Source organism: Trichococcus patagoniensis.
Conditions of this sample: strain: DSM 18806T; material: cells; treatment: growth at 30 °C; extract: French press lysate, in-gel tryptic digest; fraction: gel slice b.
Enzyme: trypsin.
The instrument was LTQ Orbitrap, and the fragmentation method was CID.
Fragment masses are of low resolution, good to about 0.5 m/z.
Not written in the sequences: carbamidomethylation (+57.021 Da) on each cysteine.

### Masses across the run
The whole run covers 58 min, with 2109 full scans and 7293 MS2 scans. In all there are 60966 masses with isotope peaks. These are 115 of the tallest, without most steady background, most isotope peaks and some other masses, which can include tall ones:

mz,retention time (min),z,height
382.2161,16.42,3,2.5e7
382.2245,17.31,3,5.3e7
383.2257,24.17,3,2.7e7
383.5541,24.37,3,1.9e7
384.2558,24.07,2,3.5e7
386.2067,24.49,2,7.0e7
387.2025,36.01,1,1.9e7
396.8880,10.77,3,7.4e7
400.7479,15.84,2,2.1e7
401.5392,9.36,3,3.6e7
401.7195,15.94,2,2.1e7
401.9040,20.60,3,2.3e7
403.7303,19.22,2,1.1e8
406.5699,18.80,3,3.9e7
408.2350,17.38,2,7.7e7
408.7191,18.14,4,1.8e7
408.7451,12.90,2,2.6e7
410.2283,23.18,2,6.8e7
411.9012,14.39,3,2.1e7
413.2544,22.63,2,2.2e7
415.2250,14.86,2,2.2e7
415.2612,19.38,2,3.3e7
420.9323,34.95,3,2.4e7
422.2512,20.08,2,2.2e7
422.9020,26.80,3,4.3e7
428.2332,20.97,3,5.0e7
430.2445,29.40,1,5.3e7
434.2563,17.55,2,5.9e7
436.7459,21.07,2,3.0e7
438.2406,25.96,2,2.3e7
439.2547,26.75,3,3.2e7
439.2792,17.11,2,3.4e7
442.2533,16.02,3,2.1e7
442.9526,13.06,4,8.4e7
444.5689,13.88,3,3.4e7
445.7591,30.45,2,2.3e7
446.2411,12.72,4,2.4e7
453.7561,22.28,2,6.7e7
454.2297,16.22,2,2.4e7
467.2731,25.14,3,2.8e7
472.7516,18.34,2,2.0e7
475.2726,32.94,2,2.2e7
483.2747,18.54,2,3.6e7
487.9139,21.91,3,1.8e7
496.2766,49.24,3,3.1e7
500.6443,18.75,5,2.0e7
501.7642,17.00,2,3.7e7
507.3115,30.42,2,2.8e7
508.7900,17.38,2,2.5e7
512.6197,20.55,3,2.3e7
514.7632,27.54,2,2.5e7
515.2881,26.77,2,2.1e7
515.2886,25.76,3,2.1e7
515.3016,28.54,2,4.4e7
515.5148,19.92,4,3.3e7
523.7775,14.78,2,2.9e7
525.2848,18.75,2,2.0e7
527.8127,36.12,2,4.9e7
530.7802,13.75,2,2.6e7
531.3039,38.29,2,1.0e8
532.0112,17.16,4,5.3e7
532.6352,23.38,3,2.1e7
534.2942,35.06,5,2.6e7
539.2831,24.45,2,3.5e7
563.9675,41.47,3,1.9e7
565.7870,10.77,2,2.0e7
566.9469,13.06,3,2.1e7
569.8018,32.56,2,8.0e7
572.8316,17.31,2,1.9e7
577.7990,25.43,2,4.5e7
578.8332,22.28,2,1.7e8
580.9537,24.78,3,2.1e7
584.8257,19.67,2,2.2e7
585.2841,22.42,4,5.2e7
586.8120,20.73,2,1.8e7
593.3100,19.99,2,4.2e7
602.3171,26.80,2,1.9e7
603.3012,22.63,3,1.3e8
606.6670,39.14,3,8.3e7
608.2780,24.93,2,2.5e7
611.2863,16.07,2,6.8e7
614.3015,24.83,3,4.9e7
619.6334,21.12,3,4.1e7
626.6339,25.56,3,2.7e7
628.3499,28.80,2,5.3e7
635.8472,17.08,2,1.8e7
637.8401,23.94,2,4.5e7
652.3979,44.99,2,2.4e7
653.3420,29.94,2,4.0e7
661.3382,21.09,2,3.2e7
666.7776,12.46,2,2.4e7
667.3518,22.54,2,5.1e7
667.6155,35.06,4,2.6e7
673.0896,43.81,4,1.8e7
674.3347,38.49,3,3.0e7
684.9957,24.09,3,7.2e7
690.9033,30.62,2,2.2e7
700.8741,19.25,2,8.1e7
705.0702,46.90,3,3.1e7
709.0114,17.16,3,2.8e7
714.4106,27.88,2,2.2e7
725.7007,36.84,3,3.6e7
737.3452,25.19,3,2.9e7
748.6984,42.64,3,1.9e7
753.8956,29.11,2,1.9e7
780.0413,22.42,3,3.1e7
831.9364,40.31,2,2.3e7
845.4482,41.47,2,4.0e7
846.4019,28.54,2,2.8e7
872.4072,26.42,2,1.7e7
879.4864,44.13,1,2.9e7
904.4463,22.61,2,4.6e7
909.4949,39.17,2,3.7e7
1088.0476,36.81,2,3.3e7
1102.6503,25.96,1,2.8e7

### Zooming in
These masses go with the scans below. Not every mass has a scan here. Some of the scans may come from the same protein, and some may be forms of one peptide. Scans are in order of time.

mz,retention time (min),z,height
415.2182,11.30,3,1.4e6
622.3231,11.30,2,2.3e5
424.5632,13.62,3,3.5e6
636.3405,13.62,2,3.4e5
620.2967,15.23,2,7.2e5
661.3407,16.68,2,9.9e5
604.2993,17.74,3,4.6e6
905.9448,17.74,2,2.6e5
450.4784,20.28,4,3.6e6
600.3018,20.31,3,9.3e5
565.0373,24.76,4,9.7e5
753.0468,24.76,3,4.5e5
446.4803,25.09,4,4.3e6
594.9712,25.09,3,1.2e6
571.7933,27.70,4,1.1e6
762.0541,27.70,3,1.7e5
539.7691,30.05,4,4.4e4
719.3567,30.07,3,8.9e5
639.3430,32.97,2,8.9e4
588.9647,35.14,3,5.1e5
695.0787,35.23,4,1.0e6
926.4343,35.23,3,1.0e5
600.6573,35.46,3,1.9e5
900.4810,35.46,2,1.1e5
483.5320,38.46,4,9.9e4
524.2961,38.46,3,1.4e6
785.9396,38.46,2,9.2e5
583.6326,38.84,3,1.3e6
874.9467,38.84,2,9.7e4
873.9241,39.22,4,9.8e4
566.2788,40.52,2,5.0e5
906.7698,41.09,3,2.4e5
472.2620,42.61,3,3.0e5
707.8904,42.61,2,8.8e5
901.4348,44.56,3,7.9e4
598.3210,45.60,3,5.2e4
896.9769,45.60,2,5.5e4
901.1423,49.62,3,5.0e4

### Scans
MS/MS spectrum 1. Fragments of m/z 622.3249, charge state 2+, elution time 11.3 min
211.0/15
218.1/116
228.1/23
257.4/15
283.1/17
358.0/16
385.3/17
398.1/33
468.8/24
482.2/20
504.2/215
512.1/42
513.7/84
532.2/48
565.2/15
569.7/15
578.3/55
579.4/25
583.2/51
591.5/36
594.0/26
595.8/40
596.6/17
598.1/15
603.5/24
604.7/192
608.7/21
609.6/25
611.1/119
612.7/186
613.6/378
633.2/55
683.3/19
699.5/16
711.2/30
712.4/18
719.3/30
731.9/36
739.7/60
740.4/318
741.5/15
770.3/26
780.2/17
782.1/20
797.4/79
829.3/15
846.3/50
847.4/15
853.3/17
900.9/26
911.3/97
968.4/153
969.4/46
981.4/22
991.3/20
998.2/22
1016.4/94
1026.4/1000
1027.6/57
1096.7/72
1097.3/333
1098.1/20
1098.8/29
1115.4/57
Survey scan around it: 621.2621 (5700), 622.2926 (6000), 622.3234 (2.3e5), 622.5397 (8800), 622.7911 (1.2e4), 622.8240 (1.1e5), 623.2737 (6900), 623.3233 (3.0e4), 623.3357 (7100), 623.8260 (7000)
Potential peptides:
1) ARGINVEGNDAK	confident, 99%
From: Glutamate synthase (NADH) small subunit (C8U37_10540, A0A2T5IMU9)
Annotated peaks:
  218.1 y2
  504.2 y5
  633.2 y6
  846.3 y8
  1016.4 y10
  228.1 b2
  398.1 b4
  512.1 b5
  611.1 b6
  740.4 b7
  797.4 b8
  911.3 b9
  1026.4 b10
  513.7 b10 2+
  1097.3 b11
  583.2 a6
  613.6 p-H2O 2+
  741.5 b7 M+1
  847.4 y8 M+1
  1027.6 b10 M+1

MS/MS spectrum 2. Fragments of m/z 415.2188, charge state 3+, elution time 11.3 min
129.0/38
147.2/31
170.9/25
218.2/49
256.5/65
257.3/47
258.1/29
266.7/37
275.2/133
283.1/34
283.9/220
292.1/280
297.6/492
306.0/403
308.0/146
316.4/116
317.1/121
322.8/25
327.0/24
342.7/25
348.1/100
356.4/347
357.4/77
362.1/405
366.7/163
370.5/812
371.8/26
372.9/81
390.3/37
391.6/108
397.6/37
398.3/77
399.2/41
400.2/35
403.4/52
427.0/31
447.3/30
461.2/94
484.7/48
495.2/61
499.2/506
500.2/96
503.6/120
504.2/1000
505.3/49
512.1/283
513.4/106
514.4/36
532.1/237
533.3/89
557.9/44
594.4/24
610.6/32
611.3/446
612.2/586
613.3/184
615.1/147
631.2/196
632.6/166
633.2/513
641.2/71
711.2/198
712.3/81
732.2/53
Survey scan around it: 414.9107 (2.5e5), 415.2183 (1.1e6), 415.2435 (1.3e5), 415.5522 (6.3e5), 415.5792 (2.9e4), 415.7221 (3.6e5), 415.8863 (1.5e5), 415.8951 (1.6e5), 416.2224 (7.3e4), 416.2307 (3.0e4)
The same neutral mass as scan 1, in a different charge state and at about the same time. Recurring here: scan 1's b4, b5, b6, y2, y5 and y6.
Potential peptides:
1) ARGINVEGNDAK	confident, 99%
From: Glutamate synthase (NADH) small subunit (C8U37_10540, A0A2T5IMU9)
Annotated peaks:
  147.2 y1
  218.2 y2
  504.2 y5
  633.2 y6
  317.1 y6 2+
  732.2 y7
  366.7 y7 2+
  391.6 y11 3+
  398.3 b4
  512.1 b5
  611.3 b6
  306.0 b6 2+
  370.5 b7 2+
  129.0 y1-H2O
  495.2 b5-NH3
  505.3 y5 M+1

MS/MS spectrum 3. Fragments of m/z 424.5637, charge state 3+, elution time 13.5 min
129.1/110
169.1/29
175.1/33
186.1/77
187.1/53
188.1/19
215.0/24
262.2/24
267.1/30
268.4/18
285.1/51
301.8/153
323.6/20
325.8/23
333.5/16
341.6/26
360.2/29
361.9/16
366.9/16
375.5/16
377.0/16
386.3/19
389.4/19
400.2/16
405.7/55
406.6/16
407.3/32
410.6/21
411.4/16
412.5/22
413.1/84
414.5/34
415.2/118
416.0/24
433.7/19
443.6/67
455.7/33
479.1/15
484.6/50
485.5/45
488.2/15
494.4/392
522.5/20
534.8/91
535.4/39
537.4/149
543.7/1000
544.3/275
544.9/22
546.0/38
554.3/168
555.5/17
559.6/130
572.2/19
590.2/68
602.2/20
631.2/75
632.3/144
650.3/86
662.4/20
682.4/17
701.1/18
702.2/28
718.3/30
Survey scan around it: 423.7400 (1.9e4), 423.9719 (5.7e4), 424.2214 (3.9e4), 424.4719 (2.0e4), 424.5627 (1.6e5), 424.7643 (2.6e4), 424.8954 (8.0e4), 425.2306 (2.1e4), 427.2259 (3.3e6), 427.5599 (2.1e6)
Potential peptides:
1) GKVTGFKEYSR	confident, 99%
From: Glutamate synthase (NADH) small subunit (C8U37_10540, A0A2T5IMU9)
Annotated peaks:
  175.1 y1
  262.2 y2
  554.3 y4
  494.4 y8 2+
  543.7 y9 2+
  186.1 b2
  285.1 b3
  590.2 b6
  718.3 b7
  534.8 y9-H2O 2+
  169.1 b2-NH3
  267.1 b3-H2O
  415.2 y6 2+ or b8-H2O 2+

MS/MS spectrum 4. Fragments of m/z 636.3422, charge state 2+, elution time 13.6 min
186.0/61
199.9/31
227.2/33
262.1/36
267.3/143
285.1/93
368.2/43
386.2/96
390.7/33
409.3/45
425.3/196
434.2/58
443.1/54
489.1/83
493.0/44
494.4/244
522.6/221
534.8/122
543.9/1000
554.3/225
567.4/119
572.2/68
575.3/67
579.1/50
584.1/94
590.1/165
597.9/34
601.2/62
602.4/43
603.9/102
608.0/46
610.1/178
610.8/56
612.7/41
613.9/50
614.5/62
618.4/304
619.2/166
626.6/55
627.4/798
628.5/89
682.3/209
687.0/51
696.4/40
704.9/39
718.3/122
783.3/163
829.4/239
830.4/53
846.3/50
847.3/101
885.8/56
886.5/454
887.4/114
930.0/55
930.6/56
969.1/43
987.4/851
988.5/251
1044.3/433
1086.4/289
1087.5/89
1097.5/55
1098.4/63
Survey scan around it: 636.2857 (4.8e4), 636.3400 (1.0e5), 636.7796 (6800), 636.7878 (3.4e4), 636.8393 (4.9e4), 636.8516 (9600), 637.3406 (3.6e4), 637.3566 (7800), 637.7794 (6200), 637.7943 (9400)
The same neutral mass as scan 3, in a different charge state and at about the same time. The peaks in common include scan 3's b2, b3, b6, b7, y2, y4, y8 2+ and y9 2+.
Potential peptides:
1) GKVTGFKEYSR	confident, 99%
From: Glutamate synthase (NADH) small subunit (C8U37_10540, A0A2T5IMU9)
Annotated peaks:
  262.1 y2
  425.3 y3
  554.3 y4
  682.3 y5
  829.4 y6
  886.5 y7
  987.4 y8
  494.4 y8 2+
  1086.4 y9
  543.9 y9 2+
  608.0 y10 2+
  186.0 b2
  285.1 b3
  386.2 b4
  443.1 b5
  590.1 b6
  718.3 b7
  847.3 b8
  1097.5 b10
  534.8 y9-H2O 2+
  368.2 b4-H2O
  572.2 b6-H2O
  627.4 p-H2O 2+
  887.4 y7 M+1
  988.5 y8 M+1
  1087.5 y9 M+1

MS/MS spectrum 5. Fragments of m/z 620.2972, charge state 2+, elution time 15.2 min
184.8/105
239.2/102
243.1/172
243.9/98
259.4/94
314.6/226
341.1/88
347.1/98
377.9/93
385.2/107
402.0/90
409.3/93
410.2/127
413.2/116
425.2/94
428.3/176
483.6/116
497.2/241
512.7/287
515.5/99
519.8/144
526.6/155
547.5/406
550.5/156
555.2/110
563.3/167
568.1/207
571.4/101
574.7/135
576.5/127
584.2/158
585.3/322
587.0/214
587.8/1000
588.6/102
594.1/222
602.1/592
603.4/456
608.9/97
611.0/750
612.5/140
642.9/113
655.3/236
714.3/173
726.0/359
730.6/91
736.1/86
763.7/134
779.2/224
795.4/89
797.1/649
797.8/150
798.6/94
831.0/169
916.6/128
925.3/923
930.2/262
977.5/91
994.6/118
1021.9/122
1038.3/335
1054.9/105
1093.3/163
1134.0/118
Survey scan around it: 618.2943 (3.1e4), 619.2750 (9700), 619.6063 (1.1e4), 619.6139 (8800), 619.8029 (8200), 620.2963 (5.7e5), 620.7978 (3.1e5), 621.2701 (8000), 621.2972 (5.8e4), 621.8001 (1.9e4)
Potential peptides:
1) SNIQAAETDYK	confident, 99%
From: Glutamate synthase (NADH) small subunit (C8U37_10540, A0A2T5IMU9)
Annotated peaks:
  655.3 y5
  726.0 y6
  797.1 y7
  925.3 y8
  1038.3 y9
  519.8 y9 2+
  585.3 b6
  714.3 b7
  930.2 b9
  1093.3 b10
  184.8 b2-NH3
  425.2 y3 or b4-H2O
  611.0 p-H2O 2+

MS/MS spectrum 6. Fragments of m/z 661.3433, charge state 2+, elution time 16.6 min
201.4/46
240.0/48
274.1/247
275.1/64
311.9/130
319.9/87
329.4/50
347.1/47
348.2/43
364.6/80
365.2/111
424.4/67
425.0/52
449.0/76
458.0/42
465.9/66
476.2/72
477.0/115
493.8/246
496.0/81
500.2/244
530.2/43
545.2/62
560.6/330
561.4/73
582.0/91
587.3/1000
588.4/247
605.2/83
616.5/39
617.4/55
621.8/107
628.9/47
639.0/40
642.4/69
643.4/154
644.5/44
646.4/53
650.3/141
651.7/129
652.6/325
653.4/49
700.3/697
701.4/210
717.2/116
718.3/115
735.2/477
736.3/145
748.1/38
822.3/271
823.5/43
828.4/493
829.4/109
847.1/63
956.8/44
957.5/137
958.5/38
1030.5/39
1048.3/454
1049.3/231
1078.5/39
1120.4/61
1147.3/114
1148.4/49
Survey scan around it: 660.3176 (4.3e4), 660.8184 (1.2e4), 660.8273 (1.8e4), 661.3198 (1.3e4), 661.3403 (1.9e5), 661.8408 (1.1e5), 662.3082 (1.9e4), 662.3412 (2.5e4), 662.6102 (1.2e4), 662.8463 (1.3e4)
Potential peptides:
1) SNYEKISPEVR	confident, 99%
From: Glutamate synthase (NADH) small subunit (C8U37_10540, A0A2T5IMU9)
Annotated peaks:
  274.1 y2
  500.2 y4
  587.3 y5
  700.3 y6
  828.4 y7
  957.5 y8
  560.6 y9 2+
  365.2 b3
  735.2 b6
  822.3 b7
  1048.3 b9
  1147.3 b10
  347.1 b3-H2O
  476.2 b4-H2O
  477.0 b4-NH3
  605.2 b5-NH3
  717.2 b6-H2O
  652.6 p-H2O 2+
  588.4 y5 M+1
  701.4 y6 M+1
  736.3 b6 M+1
  829.4 y7 M+1
  958.5 y8 M+1
  1049.3 b9 M+1
  1148.4 b10 M+1

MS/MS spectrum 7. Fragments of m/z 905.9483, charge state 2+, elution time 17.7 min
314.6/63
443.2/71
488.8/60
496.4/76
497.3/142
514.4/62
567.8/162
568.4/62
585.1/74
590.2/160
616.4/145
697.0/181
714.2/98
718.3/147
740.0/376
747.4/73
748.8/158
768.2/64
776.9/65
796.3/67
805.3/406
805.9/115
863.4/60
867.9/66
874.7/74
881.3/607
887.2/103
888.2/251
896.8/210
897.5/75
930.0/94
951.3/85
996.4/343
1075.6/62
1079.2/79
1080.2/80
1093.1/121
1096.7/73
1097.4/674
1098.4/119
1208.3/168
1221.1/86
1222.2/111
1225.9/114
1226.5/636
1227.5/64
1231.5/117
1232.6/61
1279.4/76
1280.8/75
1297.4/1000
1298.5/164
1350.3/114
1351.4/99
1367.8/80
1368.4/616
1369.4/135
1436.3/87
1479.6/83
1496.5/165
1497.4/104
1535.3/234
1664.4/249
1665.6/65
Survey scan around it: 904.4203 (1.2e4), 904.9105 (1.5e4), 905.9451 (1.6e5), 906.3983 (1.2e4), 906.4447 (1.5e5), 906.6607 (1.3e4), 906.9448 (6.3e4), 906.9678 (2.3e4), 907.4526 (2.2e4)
Compared with scan 5, the neutral mass is about 571.30 Da heavier. The peaks in common include that scan's b6, b7, b9 and b10. Shifted by that mass, divided by the ion's charge: scan 5's y5 to 1226.5 (y10 here), y6 to 1297.4 (y11 here), y7 to 1368.4 (y12 here), y8 to 1496.5 (y13 here), y9 2+ to 805.3 (y14 2+ here).
Potential peptides:
1) SNIQAAETDYKTNVEK	confident, 99%
From: Glutamate synthase (NADH) small subunit (C8U37_10540, A0A2T5IMU9)
Annotated peaks:
  590.2 y5
  718.3 y6
  881.3 y7
  996.4 y8
  1097.4 y9
  1226.5 y10
  1297.4 y11
  1368.4 y12
  1496.5 y13
  748.8 y13 2+
  805.3 y14 2+
  443.2 b4
  585.1 b6
  714.2 b7
  930.0 b9
  1093.1 b10
  1436.3 b13
  768.2 b14 2+
  1664.4 b15
  863.4 y7-H2O
  1079.2 y9-H2O
  1208.3 y10-H2O
  1279.4 y11-H2O
  1479.6 y13-NH3
  740.0 y13-H2O 2+
  796.3 y14-H2O 2+
  697.0 b7-NH3
  896.8 p-H2O 2+
  1098.4 y9 M+1
  1227.5 y10 M+1
  1298.5 y11 M+1
  1369.4 y12 M+1
  1497.4 y13 M+1
  1665.6 b15 M+1

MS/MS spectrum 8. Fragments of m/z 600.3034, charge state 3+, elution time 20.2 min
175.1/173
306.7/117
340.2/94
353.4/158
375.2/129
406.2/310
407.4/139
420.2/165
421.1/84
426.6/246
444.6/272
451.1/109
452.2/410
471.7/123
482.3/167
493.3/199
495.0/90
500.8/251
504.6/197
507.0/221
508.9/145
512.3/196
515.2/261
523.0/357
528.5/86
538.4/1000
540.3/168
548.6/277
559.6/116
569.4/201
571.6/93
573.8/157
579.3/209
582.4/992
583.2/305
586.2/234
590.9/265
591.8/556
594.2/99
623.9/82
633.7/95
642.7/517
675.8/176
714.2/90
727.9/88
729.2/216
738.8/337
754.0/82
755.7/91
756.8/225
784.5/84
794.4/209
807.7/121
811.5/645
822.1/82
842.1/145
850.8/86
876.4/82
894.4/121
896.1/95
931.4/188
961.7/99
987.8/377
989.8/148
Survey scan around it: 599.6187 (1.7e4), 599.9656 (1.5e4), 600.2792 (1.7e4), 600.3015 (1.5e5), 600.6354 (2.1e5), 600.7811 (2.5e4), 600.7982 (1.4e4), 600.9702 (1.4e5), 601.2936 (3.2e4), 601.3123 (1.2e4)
Potential peptides:
1) SVHQFEIM[Oxidation]PQAPDKR	confident, 99%
From: Glutamate synthase (NADH) small subunit (C8U37_10540, A0A2T5IMU9)
Annotated peaks:
  175.1 y1
  515.2 y4
  586.2 y5
  714.2 y6
  811.5 y7
  406.2 y7 2+
  738.8 y12 2+
  538.4 y13 3+
  452.2 b4
  495.0 b8 2+
  642.7 b11 2+

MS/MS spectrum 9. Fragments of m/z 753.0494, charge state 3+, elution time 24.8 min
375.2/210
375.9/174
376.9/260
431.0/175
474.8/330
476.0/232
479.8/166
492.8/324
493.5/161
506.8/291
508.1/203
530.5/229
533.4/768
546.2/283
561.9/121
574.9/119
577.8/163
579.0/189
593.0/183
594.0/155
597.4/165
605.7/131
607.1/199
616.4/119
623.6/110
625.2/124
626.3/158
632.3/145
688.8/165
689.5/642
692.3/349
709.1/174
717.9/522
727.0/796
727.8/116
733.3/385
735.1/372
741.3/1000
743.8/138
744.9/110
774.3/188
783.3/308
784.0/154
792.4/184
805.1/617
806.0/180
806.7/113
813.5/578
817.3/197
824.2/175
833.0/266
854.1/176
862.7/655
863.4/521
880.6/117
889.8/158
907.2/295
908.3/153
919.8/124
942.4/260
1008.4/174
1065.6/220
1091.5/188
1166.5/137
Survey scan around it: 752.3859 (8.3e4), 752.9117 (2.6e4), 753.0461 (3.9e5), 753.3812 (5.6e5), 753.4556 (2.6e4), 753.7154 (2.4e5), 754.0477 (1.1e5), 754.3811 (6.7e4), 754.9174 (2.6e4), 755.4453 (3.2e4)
Potential peptides:
1) DKHVIVIGGGDTGTDCVGTSIR	confident, 99%
From: Glutamate synthase (NADH) small subunit (C8U37_10540, A0A2T5IMU9)
Annotated peaks:
  375.2 y3
  533.4 y5
  632.3 y6
  792.4 y7
  907.2 y8
  1008.4 y9
  1065.6 y10
  1166.5 y11
  727.0 y15 2+
  783.3 y16 2+
  833.0 y17 2+
  692.3 b6
  1091.5 b11
  546.2 b11 2+
  625.2 b13 2+
  733.3 b15 2+
  813.5 b16 2+
  854.1 b17-H2O 2+
  774.3 y7-H2O or y16-H2O 2+
  862.7 b17 2+ or b8
  908.3 y8 M+1

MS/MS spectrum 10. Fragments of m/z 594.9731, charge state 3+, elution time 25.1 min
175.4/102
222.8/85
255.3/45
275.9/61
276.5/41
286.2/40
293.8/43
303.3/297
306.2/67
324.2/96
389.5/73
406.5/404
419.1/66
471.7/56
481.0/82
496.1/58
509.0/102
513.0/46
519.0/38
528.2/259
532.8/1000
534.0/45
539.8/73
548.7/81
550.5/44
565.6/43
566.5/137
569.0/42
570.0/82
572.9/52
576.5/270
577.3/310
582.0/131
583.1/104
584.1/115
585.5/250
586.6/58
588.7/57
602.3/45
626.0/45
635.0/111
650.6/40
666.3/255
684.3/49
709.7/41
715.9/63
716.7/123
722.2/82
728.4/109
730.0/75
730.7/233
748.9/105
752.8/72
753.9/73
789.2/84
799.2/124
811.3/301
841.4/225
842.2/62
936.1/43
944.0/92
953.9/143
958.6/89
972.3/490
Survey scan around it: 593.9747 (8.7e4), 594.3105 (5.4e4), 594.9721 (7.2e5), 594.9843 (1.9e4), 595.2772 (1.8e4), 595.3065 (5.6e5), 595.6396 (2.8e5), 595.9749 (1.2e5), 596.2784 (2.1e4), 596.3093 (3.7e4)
Against scan 8, the neutral mass is about 15.99 Da lighter. Recurring here: that scan's y7 and y7 2+. Moved by the same mass, divided by the ion's charge: that scan's b11 2+ to 635.0, y12 2+ to 730.7.
Potential peptides:
1) SVHQFEIMPQAPDKR	confident, 99%
From: Glutamate synthase (NADH) small subunit (C8U37_10540, A0A2T5IMU9)
Annotated peaks:
  303.3 y2
  293.8 y5 2+
  811.3 y7
  406.5 y7 2+
  471.7 y8 2+
  528.2 y9 2+
  666.3 y11 2+
  730.7 y12 2+
  799.2 y13 2+
  324.2 b3
  728.4 b6
  841.4 b7
  972.3 b8
  635.0 b11 2+
  286.2 y2-NH3
  306.2 b3-H2O

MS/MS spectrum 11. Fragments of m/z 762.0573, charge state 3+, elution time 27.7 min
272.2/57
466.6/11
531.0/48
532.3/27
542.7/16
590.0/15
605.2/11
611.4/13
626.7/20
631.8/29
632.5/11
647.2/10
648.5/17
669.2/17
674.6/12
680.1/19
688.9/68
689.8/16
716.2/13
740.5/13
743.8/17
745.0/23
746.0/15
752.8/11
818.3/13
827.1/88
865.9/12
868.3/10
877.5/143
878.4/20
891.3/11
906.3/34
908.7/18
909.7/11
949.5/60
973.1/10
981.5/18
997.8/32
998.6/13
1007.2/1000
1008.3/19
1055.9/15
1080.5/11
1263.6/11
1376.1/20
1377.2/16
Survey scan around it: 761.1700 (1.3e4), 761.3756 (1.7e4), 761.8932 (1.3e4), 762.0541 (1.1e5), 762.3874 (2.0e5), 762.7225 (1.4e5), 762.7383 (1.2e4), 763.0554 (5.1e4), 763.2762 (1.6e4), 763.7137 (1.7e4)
Potential peptides:
1) KLKTDYGQEEAIYLTGSDPR	confident, 99%
From: Glutamate synthase (NADH) small subunit (C8U37_10540, A0A2T5IMU9)
Annotated peaks:
  272.2 y2
  531.0 y5
  745.0 y7
  532.3 b9 2+
  688.9 b12 2+
  827.1 b14 2+
  877.5 b15 2+
  1007.2 b18 2+
  997.8 b18-H2O 2+

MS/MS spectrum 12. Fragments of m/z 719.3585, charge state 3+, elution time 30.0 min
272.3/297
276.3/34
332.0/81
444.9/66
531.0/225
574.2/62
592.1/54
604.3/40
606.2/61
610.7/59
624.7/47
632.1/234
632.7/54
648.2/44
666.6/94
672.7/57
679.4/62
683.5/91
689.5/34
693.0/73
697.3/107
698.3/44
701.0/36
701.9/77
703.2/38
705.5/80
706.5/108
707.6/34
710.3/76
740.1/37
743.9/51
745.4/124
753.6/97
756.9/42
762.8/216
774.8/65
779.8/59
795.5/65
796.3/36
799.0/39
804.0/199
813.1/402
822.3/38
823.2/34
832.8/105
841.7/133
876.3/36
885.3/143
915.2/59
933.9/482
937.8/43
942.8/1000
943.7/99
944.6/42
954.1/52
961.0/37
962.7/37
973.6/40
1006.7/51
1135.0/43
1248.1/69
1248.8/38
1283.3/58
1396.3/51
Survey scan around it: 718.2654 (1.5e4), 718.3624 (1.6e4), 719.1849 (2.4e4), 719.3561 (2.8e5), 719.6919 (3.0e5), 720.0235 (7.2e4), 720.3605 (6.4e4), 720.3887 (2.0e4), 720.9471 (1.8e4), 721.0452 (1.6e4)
Against scan 11, the neutral mass is about 128.10 Da lighter. The peaks in common include that scan's y2, y5 and y7. Moved by the same mass, divided by the ion's charge: that scan's b12 2+ to 624.7 (b11 2+ here), b14 2+ to 762.8 (b13 2+ here), b15 2+ to 813.1 (b14 2+ here), b18 2+ to 942.8 (b17 2+ here).
Potential peptides:
1) LKTDYGQEEAIYLTGSDPR	fairly confident, 90%
From: Glutamate synthase (NADH) small subunit (C8U37_10540, A0A2T5IMU9)
Annotated peaks:
  272.3 y2
  531.0 y5
  632.1 y6
  745.4 y7
  740.1 y13 2+
  624.7 b11 2+
  706.5 b12 2+
  762.8 b13 2+
  813.1 b14 2+
  885.3 b16 2+
  942.8 b17 2+
  604.3 b5-NH3
  697.3 b12-H2O 2+
  832.8 b15-H2O 2+
  933.9 b17-H2O 2+
  841.7 b15 2+ or y15-NH3 2+

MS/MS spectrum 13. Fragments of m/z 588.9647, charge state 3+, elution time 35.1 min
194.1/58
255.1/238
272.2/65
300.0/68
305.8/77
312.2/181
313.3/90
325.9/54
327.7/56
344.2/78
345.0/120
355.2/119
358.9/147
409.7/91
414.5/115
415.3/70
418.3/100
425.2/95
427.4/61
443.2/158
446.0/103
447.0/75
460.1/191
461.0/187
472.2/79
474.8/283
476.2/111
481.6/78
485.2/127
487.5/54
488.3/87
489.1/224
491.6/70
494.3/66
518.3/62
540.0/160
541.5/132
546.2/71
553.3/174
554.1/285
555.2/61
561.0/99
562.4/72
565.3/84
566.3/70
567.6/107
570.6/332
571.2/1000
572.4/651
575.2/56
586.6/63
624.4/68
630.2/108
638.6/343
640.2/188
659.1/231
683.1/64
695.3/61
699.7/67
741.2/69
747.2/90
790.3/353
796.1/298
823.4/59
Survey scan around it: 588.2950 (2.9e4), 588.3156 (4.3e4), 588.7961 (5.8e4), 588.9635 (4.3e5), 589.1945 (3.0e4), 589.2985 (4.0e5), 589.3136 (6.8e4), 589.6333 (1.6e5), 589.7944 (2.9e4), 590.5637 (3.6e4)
Potential peptides:
1) SDRPGGLLM[Oxidation]YGIPNMK	fairly confident, 90%
From: Glutamate synthase (NADH) small subunit (C8U37_10540, A0A2T5IMU9)
Annotated peaks:
  489.1 y4
  659.1 y6
  485.2 y8 2+
  541.5 y9 2+
  358.9 b3
  683.1 b7
  796.1 b8
  472.2 b9 2+
  638.6 b12 2+

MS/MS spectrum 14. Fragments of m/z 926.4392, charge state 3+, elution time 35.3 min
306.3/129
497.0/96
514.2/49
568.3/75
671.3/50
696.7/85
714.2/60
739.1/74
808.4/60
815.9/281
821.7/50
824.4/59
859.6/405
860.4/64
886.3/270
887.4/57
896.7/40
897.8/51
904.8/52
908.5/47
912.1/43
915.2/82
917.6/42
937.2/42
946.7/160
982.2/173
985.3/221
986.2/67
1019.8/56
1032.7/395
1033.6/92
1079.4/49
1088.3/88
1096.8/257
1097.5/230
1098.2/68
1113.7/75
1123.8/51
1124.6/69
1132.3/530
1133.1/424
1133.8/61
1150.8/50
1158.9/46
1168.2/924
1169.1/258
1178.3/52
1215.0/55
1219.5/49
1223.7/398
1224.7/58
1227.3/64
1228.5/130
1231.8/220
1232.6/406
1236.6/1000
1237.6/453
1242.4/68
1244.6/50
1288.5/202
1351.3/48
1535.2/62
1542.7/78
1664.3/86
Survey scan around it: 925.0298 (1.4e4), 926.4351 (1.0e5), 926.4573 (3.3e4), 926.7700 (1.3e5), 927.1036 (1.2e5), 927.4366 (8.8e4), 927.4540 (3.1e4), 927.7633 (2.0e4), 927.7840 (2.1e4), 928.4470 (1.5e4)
Against scan 7, the neutral mass is about 966.41 Da heavier. The peaks in common include scan 7's b7. Moved by the same mass, divided by the ion's charge: that scan's y13 2+ to 1231.8 (y21 2+ here), y14 2+ to 1288.5 (y22 2+ here).
Potential peptides:
1) SNIQAAETDYKTNVEKVFTCGDMR	confident, 99%
From: Glutamate synthase (NADH) small subunit (C8U37_10540, A0A2T5IMU9)
Annotated peaks:
  306.3 y2
  739.1 y6
  886.3 y7
  985.3 y8
  1242.4 y10
  671.3 y11 2+
  982.2 y16 2+
  1032.7 y17 2+
  1096.8 y18 2+
  1132.3 y19 2+
  1168.2 y20 2+
  1231.8 y21 2+
  1288.5 y22 2+
  859.6 y22 3+
  514.2 b5
  714.2 b7
  946.7 b17 2+
  1019.8 b18 2+
  1150.8 b20 2+
  1236.6 b22 2+
  915.2 y15-H2O 2+
  1158.9 y20-H2O 2+
  497.0 b5-NH3
  568.3 b6-NH3
  1088.3 y18-H2O 2+ or y18-NH3 2+
  887.4 y7 M+1
  986.2 y8 M+1

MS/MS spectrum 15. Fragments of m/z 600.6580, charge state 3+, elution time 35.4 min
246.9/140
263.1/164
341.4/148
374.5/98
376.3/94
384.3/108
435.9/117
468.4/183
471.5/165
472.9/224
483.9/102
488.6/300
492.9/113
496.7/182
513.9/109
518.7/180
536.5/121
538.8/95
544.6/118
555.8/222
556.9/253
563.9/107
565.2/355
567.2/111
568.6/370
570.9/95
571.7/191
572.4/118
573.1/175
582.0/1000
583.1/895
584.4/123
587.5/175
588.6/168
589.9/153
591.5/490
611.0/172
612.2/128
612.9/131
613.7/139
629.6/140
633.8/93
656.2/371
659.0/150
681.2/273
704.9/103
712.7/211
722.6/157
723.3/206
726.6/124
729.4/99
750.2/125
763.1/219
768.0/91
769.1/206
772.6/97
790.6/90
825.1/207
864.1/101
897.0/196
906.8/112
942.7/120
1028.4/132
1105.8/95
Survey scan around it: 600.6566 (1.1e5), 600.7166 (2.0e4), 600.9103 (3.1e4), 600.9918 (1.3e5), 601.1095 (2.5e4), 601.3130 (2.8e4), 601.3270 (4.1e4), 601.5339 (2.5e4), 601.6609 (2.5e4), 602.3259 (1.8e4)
Potential peptides:
1) YVSNFTGTTGLAVITQK	fairly confident, 90%
From: Xaa-Pro aminopeptidase (C8U37_10998, A0A2T5IKI3)
Annotated peaks:
  376.3 y3
  772.6 y7
  263.1 b2
  435.9 b8 2+
  1028.4 b10
  656.2 b13 2+

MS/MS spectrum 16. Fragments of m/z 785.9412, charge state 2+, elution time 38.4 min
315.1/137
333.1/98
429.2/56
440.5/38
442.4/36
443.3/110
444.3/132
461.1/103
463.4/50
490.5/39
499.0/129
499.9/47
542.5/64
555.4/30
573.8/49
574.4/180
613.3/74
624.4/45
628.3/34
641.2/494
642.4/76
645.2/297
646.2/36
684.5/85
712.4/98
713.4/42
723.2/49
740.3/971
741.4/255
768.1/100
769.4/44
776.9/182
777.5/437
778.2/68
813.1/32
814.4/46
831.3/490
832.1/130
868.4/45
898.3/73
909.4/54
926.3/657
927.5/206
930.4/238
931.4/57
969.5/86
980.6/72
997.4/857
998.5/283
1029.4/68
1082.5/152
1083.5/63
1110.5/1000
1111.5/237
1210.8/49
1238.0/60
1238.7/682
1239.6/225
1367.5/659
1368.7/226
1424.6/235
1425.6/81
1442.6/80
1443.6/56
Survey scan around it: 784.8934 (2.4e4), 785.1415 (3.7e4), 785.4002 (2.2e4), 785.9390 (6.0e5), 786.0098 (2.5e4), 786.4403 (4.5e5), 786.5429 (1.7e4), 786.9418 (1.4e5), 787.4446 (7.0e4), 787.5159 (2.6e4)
Potential peptides:
1) RGQSLVVWALQEGK	confident, 99%
From: Glutamate synthase (NADH) small subunit (C8U37_10540, A0A2T5IMU9)
Annotated peaks:
  333.1 y3
  461.1 y4
  645.2 y6
  831.3 y7
  930.4 y8
  1029.4 y9
  429.2 b4
  641.2 b6
  740.3 b7
  926.3 b8
  997.4 b9
  1110.5 b10
  1238.7 b11
  1367.5 b12
  684.5 b12 2+
  1424.6 b13
  628.3 y6-NH3
  814.4 y7-NH3
  909.4 b8-NH3
  613.3 a6
  898.3 a8
  969.5 a9
  1082.5 a10
  776.9 p-H2O 2+
  642.4 b6 M+1
  646.2 y6 M+1
  741.4 b7 M+1
  832.1 y7 M+1
  931.4 y8 M+1
  998.5 b9 M+1
  1111.5 b10 M+1
  1239.6 b11 M+1
  1425.6 b13 M+1

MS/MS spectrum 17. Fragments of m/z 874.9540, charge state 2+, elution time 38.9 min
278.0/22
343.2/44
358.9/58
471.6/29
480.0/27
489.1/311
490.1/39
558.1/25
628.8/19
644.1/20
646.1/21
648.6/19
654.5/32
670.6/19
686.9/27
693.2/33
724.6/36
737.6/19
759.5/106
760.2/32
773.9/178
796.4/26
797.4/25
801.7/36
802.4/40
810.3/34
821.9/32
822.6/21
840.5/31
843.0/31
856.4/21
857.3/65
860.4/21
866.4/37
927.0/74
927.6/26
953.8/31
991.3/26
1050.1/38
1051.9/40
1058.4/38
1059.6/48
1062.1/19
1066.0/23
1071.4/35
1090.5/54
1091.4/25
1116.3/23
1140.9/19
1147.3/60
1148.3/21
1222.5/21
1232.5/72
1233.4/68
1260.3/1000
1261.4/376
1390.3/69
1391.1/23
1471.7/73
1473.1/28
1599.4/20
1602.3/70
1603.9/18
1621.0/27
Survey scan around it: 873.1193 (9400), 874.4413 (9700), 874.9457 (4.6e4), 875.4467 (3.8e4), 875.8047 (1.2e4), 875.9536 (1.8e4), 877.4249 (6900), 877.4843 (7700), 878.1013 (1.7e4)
Compared with scan 13, this peptide measures about 15.98 Da lighter. Shared peaks include scan 13's b3, b8 and y4.
Potential peptides:
1) SDRPGGLLMYGIPNMK	confident, 99%
From: Glutamate synthase (NADH) small subunit (C8U37_10540, A0A2T5IMU9)
Annotated peaks:
  278.0 y2
  489.1 y4
  773.9 y14 2+
  358.9 b3
  796.4 b8
  1147.3 b11
  1260.3 b12
  1471.7 b14
  490.1 y4 M+1
  1148.3 b11 M+1
  1261.4 b12 M+1

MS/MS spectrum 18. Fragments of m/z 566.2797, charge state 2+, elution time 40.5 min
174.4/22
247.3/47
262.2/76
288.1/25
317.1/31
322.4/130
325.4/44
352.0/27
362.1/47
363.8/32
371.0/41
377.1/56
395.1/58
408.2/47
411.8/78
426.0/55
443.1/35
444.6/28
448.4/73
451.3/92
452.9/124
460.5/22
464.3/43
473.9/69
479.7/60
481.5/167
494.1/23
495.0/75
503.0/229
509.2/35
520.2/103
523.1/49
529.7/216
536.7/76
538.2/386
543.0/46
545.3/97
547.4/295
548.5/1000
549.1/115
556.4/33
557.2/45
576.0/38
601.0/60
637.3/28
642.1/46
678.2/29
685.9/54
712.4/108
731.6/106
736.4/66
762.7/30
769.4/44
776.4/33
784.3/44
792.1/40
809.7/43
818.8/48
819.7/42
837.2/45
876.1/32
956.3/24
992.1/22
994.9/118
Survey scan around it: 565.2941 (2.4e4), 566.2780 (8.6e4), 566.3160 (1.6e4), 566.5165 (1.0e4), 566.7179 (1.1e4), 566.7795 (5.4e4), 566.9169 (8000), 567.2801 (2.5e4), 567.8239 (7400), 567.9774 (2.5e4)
Potential peptides:
1) EAFFVTDFR	fairly confident, 90%
From: Xaa-Pro aminopeptidase (C8U37_10998, A0A2T5IKI3)
Annotated peaks:
  322.4 y2
  538.2 y4
  637.3 y5
  784.3 y6
  520.2 y4-H2O

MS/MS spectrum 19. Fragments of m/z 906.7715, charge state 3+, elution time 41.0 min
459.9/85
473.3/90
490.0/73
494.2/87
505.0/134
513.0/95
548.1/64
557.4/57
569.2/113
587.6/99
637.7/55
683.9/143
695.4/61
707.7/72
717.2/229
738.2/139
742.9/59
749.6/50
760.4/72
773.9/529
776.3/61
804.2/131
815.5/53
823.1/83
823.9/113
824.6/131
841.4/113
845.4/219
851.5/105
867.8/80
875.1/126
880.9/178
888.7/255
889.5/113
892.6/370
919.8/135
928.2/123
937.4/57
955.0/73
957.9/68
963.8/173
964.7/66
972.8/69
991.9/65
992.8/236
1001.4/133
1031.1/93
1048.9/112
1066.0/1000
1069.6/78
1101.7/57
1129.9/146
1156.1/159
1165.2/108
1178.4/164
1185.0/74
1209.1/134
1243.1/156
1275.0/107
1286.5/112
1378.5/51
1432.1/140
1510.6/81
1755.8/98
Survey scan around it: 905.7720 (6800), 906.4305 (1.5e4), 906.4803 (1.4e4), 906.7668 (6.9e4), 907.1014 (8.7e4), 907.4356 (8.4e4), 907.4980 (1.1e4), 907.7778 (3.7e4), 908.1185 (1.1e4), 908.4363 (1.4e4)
Potential peptides:
1) GVHM[Oxidation]AMDFLTANTQNILAGEPQESK	tentative, 50%
2) GVHMAM[Oxidation]DFLTANTQNILAGEPQESK	tentative, 40%
From: Glutamate synthase (NADH) small subunit (C8U37_10540, A0A2T5IMU9)
Annotated peaks, assuming the first:
  717.2 y6
  773.9 y7
  845.4 y8
  707.7 y13 2+
  824.6 b15 2+
  880.9 b16 2+
  937.4 b17 2+
  972.8 b18 2+
  1001.4 b19 2+
  1066.0 b20 2+
  1178.4 b22 2+
  1243.1 b23 2+
  1510.6 y14-H2O
  494.2 b5-H2O
  815.5 b15-H2O 2+
  963.8 b18-H2O 2+
  992.8 b19-NH3 2+ or b19-H2O 2+
  1286.5 b24 2+ or b12-H2O

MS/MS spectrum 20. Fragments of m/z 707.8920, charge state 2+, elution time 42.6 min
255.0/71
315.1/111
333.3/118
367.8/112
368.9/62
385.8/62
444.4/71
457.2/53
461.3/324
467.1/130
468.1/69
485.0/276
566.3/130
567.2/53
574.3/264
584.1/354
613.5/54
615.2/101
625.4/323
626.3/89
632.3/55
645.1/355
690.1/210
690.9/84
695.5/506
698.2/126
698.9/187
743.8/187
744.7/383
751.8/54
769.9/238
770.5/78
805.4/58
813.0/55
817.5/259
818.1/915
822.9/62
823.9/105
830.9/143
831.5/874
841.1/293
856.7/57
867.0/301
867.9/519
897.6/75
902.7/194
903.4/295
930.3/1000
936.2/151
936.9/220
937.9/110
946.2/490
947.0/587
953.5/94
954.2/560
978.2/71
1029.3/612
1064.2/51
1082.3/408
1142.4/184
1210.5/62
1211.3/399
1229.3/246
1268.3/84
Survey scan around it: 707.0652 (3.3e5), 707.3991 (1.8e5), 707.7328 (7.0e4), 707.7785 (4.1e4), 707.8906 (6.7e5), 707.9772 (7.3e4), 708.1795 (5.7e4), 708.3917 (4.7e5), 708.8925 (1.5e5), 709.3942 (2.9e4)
Against scan 16, this peptide measures about 156.10 Da lighter. Recurring here: that scan's y6, y7, y8 and y9. Shifted by that mass: that scan's b6 to 485.0 (b5 here), b7 to 584.1 (b6 here), b9 to 841.1 (b8 here), b10 to 954.2 (b9 here), b11 to 1082.3 (b10 here).
Potential peptides:
1) GQSLVVWALQEGK	confident, 99%
From: Glutamate synthase (NADH) small subunit (C8U37_10540, A0A2T5IMU9)
Annotated peaks:
  574.3 y5
  645.1 y6
  831.5 y7
  930.3 y8
  1029.3 y9
  1142.4 y10
  1229.3 y11
  615.2 y11 2+
  385.8 b4
  485.0 b5
  584.1 b6
  841.1 b8
  954.2 b9
  1082.3 b10
  1211.3 b11
  1268.3 b12
  255.0 b3-H2O
  367.8 b4-H2O
  467.1 b5-H2O
  936.2 b9-H2O
  1064.2 b10-H2O
  698.9 p-H2O 2+

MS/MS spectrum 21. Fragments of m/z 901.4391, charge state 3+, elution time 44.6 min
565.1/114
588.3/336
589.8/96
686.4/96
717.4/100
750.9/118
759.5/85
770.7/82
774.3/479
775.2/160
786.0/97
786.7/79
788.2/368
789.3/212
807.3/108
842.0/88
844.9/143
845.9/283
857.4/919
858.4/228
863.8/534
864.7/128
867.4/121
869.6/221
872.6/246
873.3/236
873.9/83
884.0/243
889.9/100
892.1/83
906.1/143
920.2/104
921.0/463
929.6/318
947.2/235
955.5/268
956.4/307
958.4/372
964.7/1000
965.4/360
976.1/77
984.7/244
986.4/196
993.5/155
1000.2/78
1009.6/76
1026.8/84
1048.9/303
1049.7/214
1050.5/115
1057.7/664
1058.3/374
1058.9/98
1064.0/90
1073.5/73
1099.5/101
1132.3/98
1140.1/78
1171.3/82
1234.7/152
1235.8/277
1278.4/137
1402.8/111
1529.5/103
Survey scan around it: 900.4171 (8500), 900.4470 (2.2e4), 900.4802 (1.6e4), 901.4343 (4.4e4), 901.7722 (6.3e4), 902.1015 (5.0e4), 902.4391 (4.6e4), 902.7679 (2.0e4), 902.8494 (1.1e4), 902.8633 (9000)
Potential peptides:
1) GVHMAMDFLTANTQNILAGEPQESK	fairly confident, 90%
From: Glutamate synthase (NADH) small subunit (C8U37_10540, A0A2T5IMU9)
Annotated peaks:
  588.3 y5
  717.4 y6
  774.3 y7
  958.4 y9
  759.5 b14 2+
  873.3 b16 2+
  929.6 b17 2+
  964.7 b18 2+
  993.5 b19 2+
  1057.7 b20 2+
  1278.4 b24 2+
  686.4 b13-H2O 2+
  807.3 b15-H2O 2+
  863.8 b16-H2O 2+
  1048.9 b20-H2O 2+
  775.2 y7 M+1

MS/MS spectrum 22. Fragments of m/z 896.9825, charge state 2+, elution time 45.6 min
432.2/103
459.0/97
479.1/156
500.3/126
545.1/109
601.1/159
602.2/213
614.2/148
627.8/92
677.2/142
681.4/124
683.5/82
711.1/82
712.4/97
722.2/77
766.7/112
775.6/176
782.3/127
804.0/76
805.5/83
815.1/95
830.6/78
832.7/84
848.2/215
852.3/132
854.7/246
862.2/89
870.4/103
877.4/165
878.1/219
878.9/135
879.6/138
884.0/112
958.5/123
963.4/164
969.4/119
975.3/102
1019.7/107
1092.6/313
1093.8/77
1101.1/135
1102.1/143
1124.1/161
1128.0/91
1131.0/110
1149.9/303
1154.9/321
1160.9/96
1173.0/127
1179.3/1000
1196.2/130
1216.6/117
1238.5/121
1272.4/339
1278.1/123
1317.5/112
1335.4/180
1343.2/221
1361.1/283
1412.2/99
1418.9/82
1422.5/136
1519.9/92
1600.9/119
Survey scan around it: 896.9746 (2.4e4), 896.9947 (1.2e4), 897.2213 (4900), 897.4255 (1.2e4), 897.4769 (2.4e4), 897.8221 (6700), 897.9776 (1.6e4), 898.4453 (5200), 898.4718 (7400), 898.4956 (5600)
Potential peptides:
1) ELGASGVSFETIVASGIR	confident, 99%
From: Xaa-Pro aminopeptidase (C8U37_10998, A0A2T5IKI3)
Annotated peaks:
  432.2 y4
  602.2 y6
  1092.6 y10
  1179.3 y11
  1335.4 y13
  1422.5 y14
  614.2 b7
  848.2 b9
  1317.5 y13-H2O
  1272.4 b13-H2O

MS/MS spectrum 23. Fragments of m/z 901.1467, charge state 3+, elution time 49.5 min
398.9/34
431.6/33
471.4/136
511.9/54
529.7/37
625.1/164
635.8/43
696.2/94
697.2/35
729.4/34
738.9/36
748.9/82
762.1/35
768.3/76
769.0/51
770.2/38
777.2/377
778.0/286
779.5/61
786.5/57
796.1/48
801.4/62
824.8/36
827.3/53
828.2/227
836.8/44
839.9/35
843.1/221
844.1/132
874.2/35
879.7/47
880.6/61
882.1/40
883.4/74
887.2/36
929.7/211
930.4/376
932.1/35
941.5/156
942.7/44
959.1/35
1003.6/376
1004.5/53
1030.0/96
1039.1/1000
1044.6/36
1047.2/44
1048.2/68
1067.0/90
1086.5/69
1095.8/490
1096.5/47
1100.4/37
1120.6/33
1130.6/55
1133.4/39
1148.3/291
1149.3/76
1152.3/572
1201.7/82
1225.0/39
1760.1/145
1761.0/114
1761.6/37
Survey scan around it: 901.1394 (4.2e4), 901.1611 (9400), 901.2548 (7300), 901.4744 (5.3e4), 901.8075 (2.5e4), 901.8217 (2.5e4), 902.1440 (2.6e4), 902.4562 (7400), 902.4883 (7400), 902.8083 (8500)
Potential peptides:
1) ADLVLLAM[Oxidation]GFTGPEDTIPDELALKR	confident, 99%
From: Glutamate synthase (NADH) small subunit (C8U37_10540, A0A2T5IMU9)
Annotated peaks:
  941.5 y8
  471.4 y8 2+
  635.8 y11 2+
  748.9 y13 2+
  777.2 y14 2+
  828.2 y15 2+
  930.4 y17 2+
  1003.6 y18 2+
  1039.1 y19 2+
  1095.8 y20 2+
  1152.3 y21 2+
  1201.7 y22 2+
  801.4 y22 3+
  398.9 b4
  511.9 b5
  625.1 b6
  696.2 b7
  843.1 b8
  1047.2 b10
  1148.3 b11
  880.6 b17 2+
  827.3 y7-NH3
  1030.0 y19-H2O 2+
  697.2 b7 M+1
  942.7 y8 M+1
  1149.3 b11 M+1

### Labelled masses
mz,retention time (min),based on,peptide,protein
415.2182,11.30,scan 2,ARGINVEGNDAK,Glutamate synthase (NADH) small subunit (A0A2T5IMU9)
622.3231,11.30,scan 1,ARGINVEGNDAK,Glutamate synthase (NADH) small subunit (A0A2T5IMU9)
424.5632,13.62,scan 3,GKVTGFKEYSR,Glutamate synthase (NADH) small subunit (A0A2T5IMU9)
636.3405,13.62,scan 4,GKVTGFKEYSR,Glutamate synthase (NADH) small subunit (A0A2T5IMU9)
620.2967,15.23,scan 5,SNIQAAETDYK,Glutamate synthase (NADH) small subunit (A0A2T5IMU9)
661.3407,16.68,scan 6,SNYEKISPEVR,Glutamate synthase (NADH) small subunit (A0A2T5IMU9)
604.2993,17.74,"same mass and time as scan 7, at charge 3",SNIQAAETDYKTNVEK,Glutamate synthase (NADH) small subunit (A0A2T5IMU9)
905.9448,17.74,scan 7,SNIQAAETDYKTNVEK,Glutamate synthase (NADH) small subunit (A0A2T5IMU9)
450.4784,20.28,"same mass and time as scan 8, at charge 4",SVHQFEIM[Oxidation]PQAPDKR,Glutamate synthase (NADH) small subunit (A0A2T5IMU9)
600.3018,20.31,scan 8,SVHQFEIM[Oxidation]PQAPDKR,Glutamate synthase (NADH) small subunit (A0A2T5IMU9)
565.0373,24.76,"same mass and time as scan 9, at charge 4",DKHVIVIGGGDTGTDCVGTSIR,Glutamate synthase (NADH) small subunit (A0A2T5IMU9)
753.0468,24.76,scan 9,DKHVIVIGGGDTGTDCVGTSIR,Glutamate synthase (NADH) small subunit (A0A2T5IMU9)
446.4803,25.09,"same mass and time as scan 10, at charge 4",SVHQFEIMPQAPDKR,Glutamate synthase (NADH) small subunit (A0A2T5IMU9)
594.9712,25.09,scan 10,SVHQFEIMPQAPDKR,Glutamate synthase (NADH) small subunit (A0A2T5IMU9)
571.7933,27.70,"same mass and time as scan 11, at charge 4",KLKTDYGQEEAIYLTGSDPR,Glutamate synthase (NADH) small subunit (A0A2T5IMU9)
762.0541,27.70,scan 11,KLKTDYGQEEAIYLTGSDPR,Glutamate synthase (NADH) small subunit (A0A2T5IMU9)
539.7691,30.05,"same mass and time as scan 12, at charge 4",LKTDYGQEEAIYLTGSDPR,Glutamate synthase (NADH) small subunit (A0A2T5IMU9)
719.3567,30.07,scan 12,LKTDYGQEEAIYLTGSDPR,Glutamate synthase (NADH) small subunit (A0A2T5IMU9)
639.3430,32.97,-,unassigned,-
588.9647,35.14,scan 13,SDRPGGLLM[Oxidation]YGIPNMK,Glutamate synthase (NADH) small subunit (A0A2T5IMU9)
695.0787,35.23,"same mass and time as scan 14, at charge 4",SNIQAAETDYKTNVEKVFTCGDMR,Glutamate synthase (NADH) small subunit (A0A2T5IMU9)
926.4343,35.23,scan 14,SNIQAAETDYKTNVEKVFTCGDMR,Glutamate synthase (NADH) small subunit (A0A2T5IMU9)
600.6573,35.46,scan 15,YVSNFTGTTGLAVITQK,Xaa-Pro aminopeptidase (A0A2T5IKI3)
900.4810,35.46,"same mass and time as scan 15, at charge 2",YVSNFTGTTGLAVITQK,Xaa-Pro aminopeptidase (A0A2T5IKI3)
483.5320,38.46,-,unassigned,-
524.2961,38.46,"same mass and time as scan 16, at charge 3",RGQSLVVWALQEGK,Glutamate synthase (NADH) small subunit (A0A2T5IMU9)
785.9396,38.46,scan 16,RGQSLVVWALQEGK,Glutamate synthase (NADH) small subunit (A0A2T5IMU9)
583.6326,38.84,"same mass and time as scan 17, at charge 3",SDRPGGLLMYGIPNMK,Glutamate synthase (NADH) small subunit (A0A2T5IMU9)
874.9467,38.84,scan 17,SDRPGGLLMYGIPNMK,Glutamate synthase (NADH) small subunit (A0A2T5IMU9)
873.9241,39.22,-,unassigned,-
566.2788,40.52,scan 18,EAFFVTDFR,Xaa-Pro aminopeptidase (A0A2T5IKI3)
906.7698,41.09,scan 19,GVHM[Oxidation]AMDFLTANTQNILAGEPQESK (site uncertain),Glutamate synthase (NADH) small subunit (A0A2T5IMU9)
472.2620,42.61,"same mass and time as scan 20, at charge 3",GQSLVVWALQEGK,Glutamate synthase (NADH) small subunit (A0A2T5IMU9)
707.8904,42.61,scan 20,GQSLVVWALQEGK,Glutamate synthase (NADH) small subunit (A0A2T5IMU9)
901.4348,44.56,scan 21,GVHMAMDFLTANTQNILAGEPQESK,Glutamate synthase (NADH) small subunit (A0A2T5IMU9)
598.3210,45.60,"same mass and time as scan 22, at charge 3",ELGASGVSFETIVASGIR,Xaa-Pro aminopeptidase (A0A2T5IKI3)
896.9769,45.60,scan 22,ELGASGVSFETIVASGIR,Xaa-Pro aminopeptidase (A0A2T5IKI3)
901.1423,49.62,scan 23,ADLVLLAM[Oxidation]GFTGPEDTIPDELALKR,Glutamate synthase (NADH) small subunit (A0A2T5IMU9)

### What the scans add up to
- Scans 1, 2, 3, 4, 5, 6, 7, 8, 9, 10, 11, 12, 13, 14, 16, 17, 19, 20, 21 and 23: 15 peptides of Glutamate synthase (NADH) small subunit (C8U37_10540, A0A2T5IMU9). These scans cover residues 2-23, 183-198, 249-285, 290-311, 316-330, 343-362, 411-435 and 439-476 of its 493 residues.
- Scans 15, 18 and 22: 3 peptides of Xaa-Pro aminopeptidase (C8U37_10998, A0A2T5IKI3). These scans cover residues 29-54 and 173-190 of its 353 residues.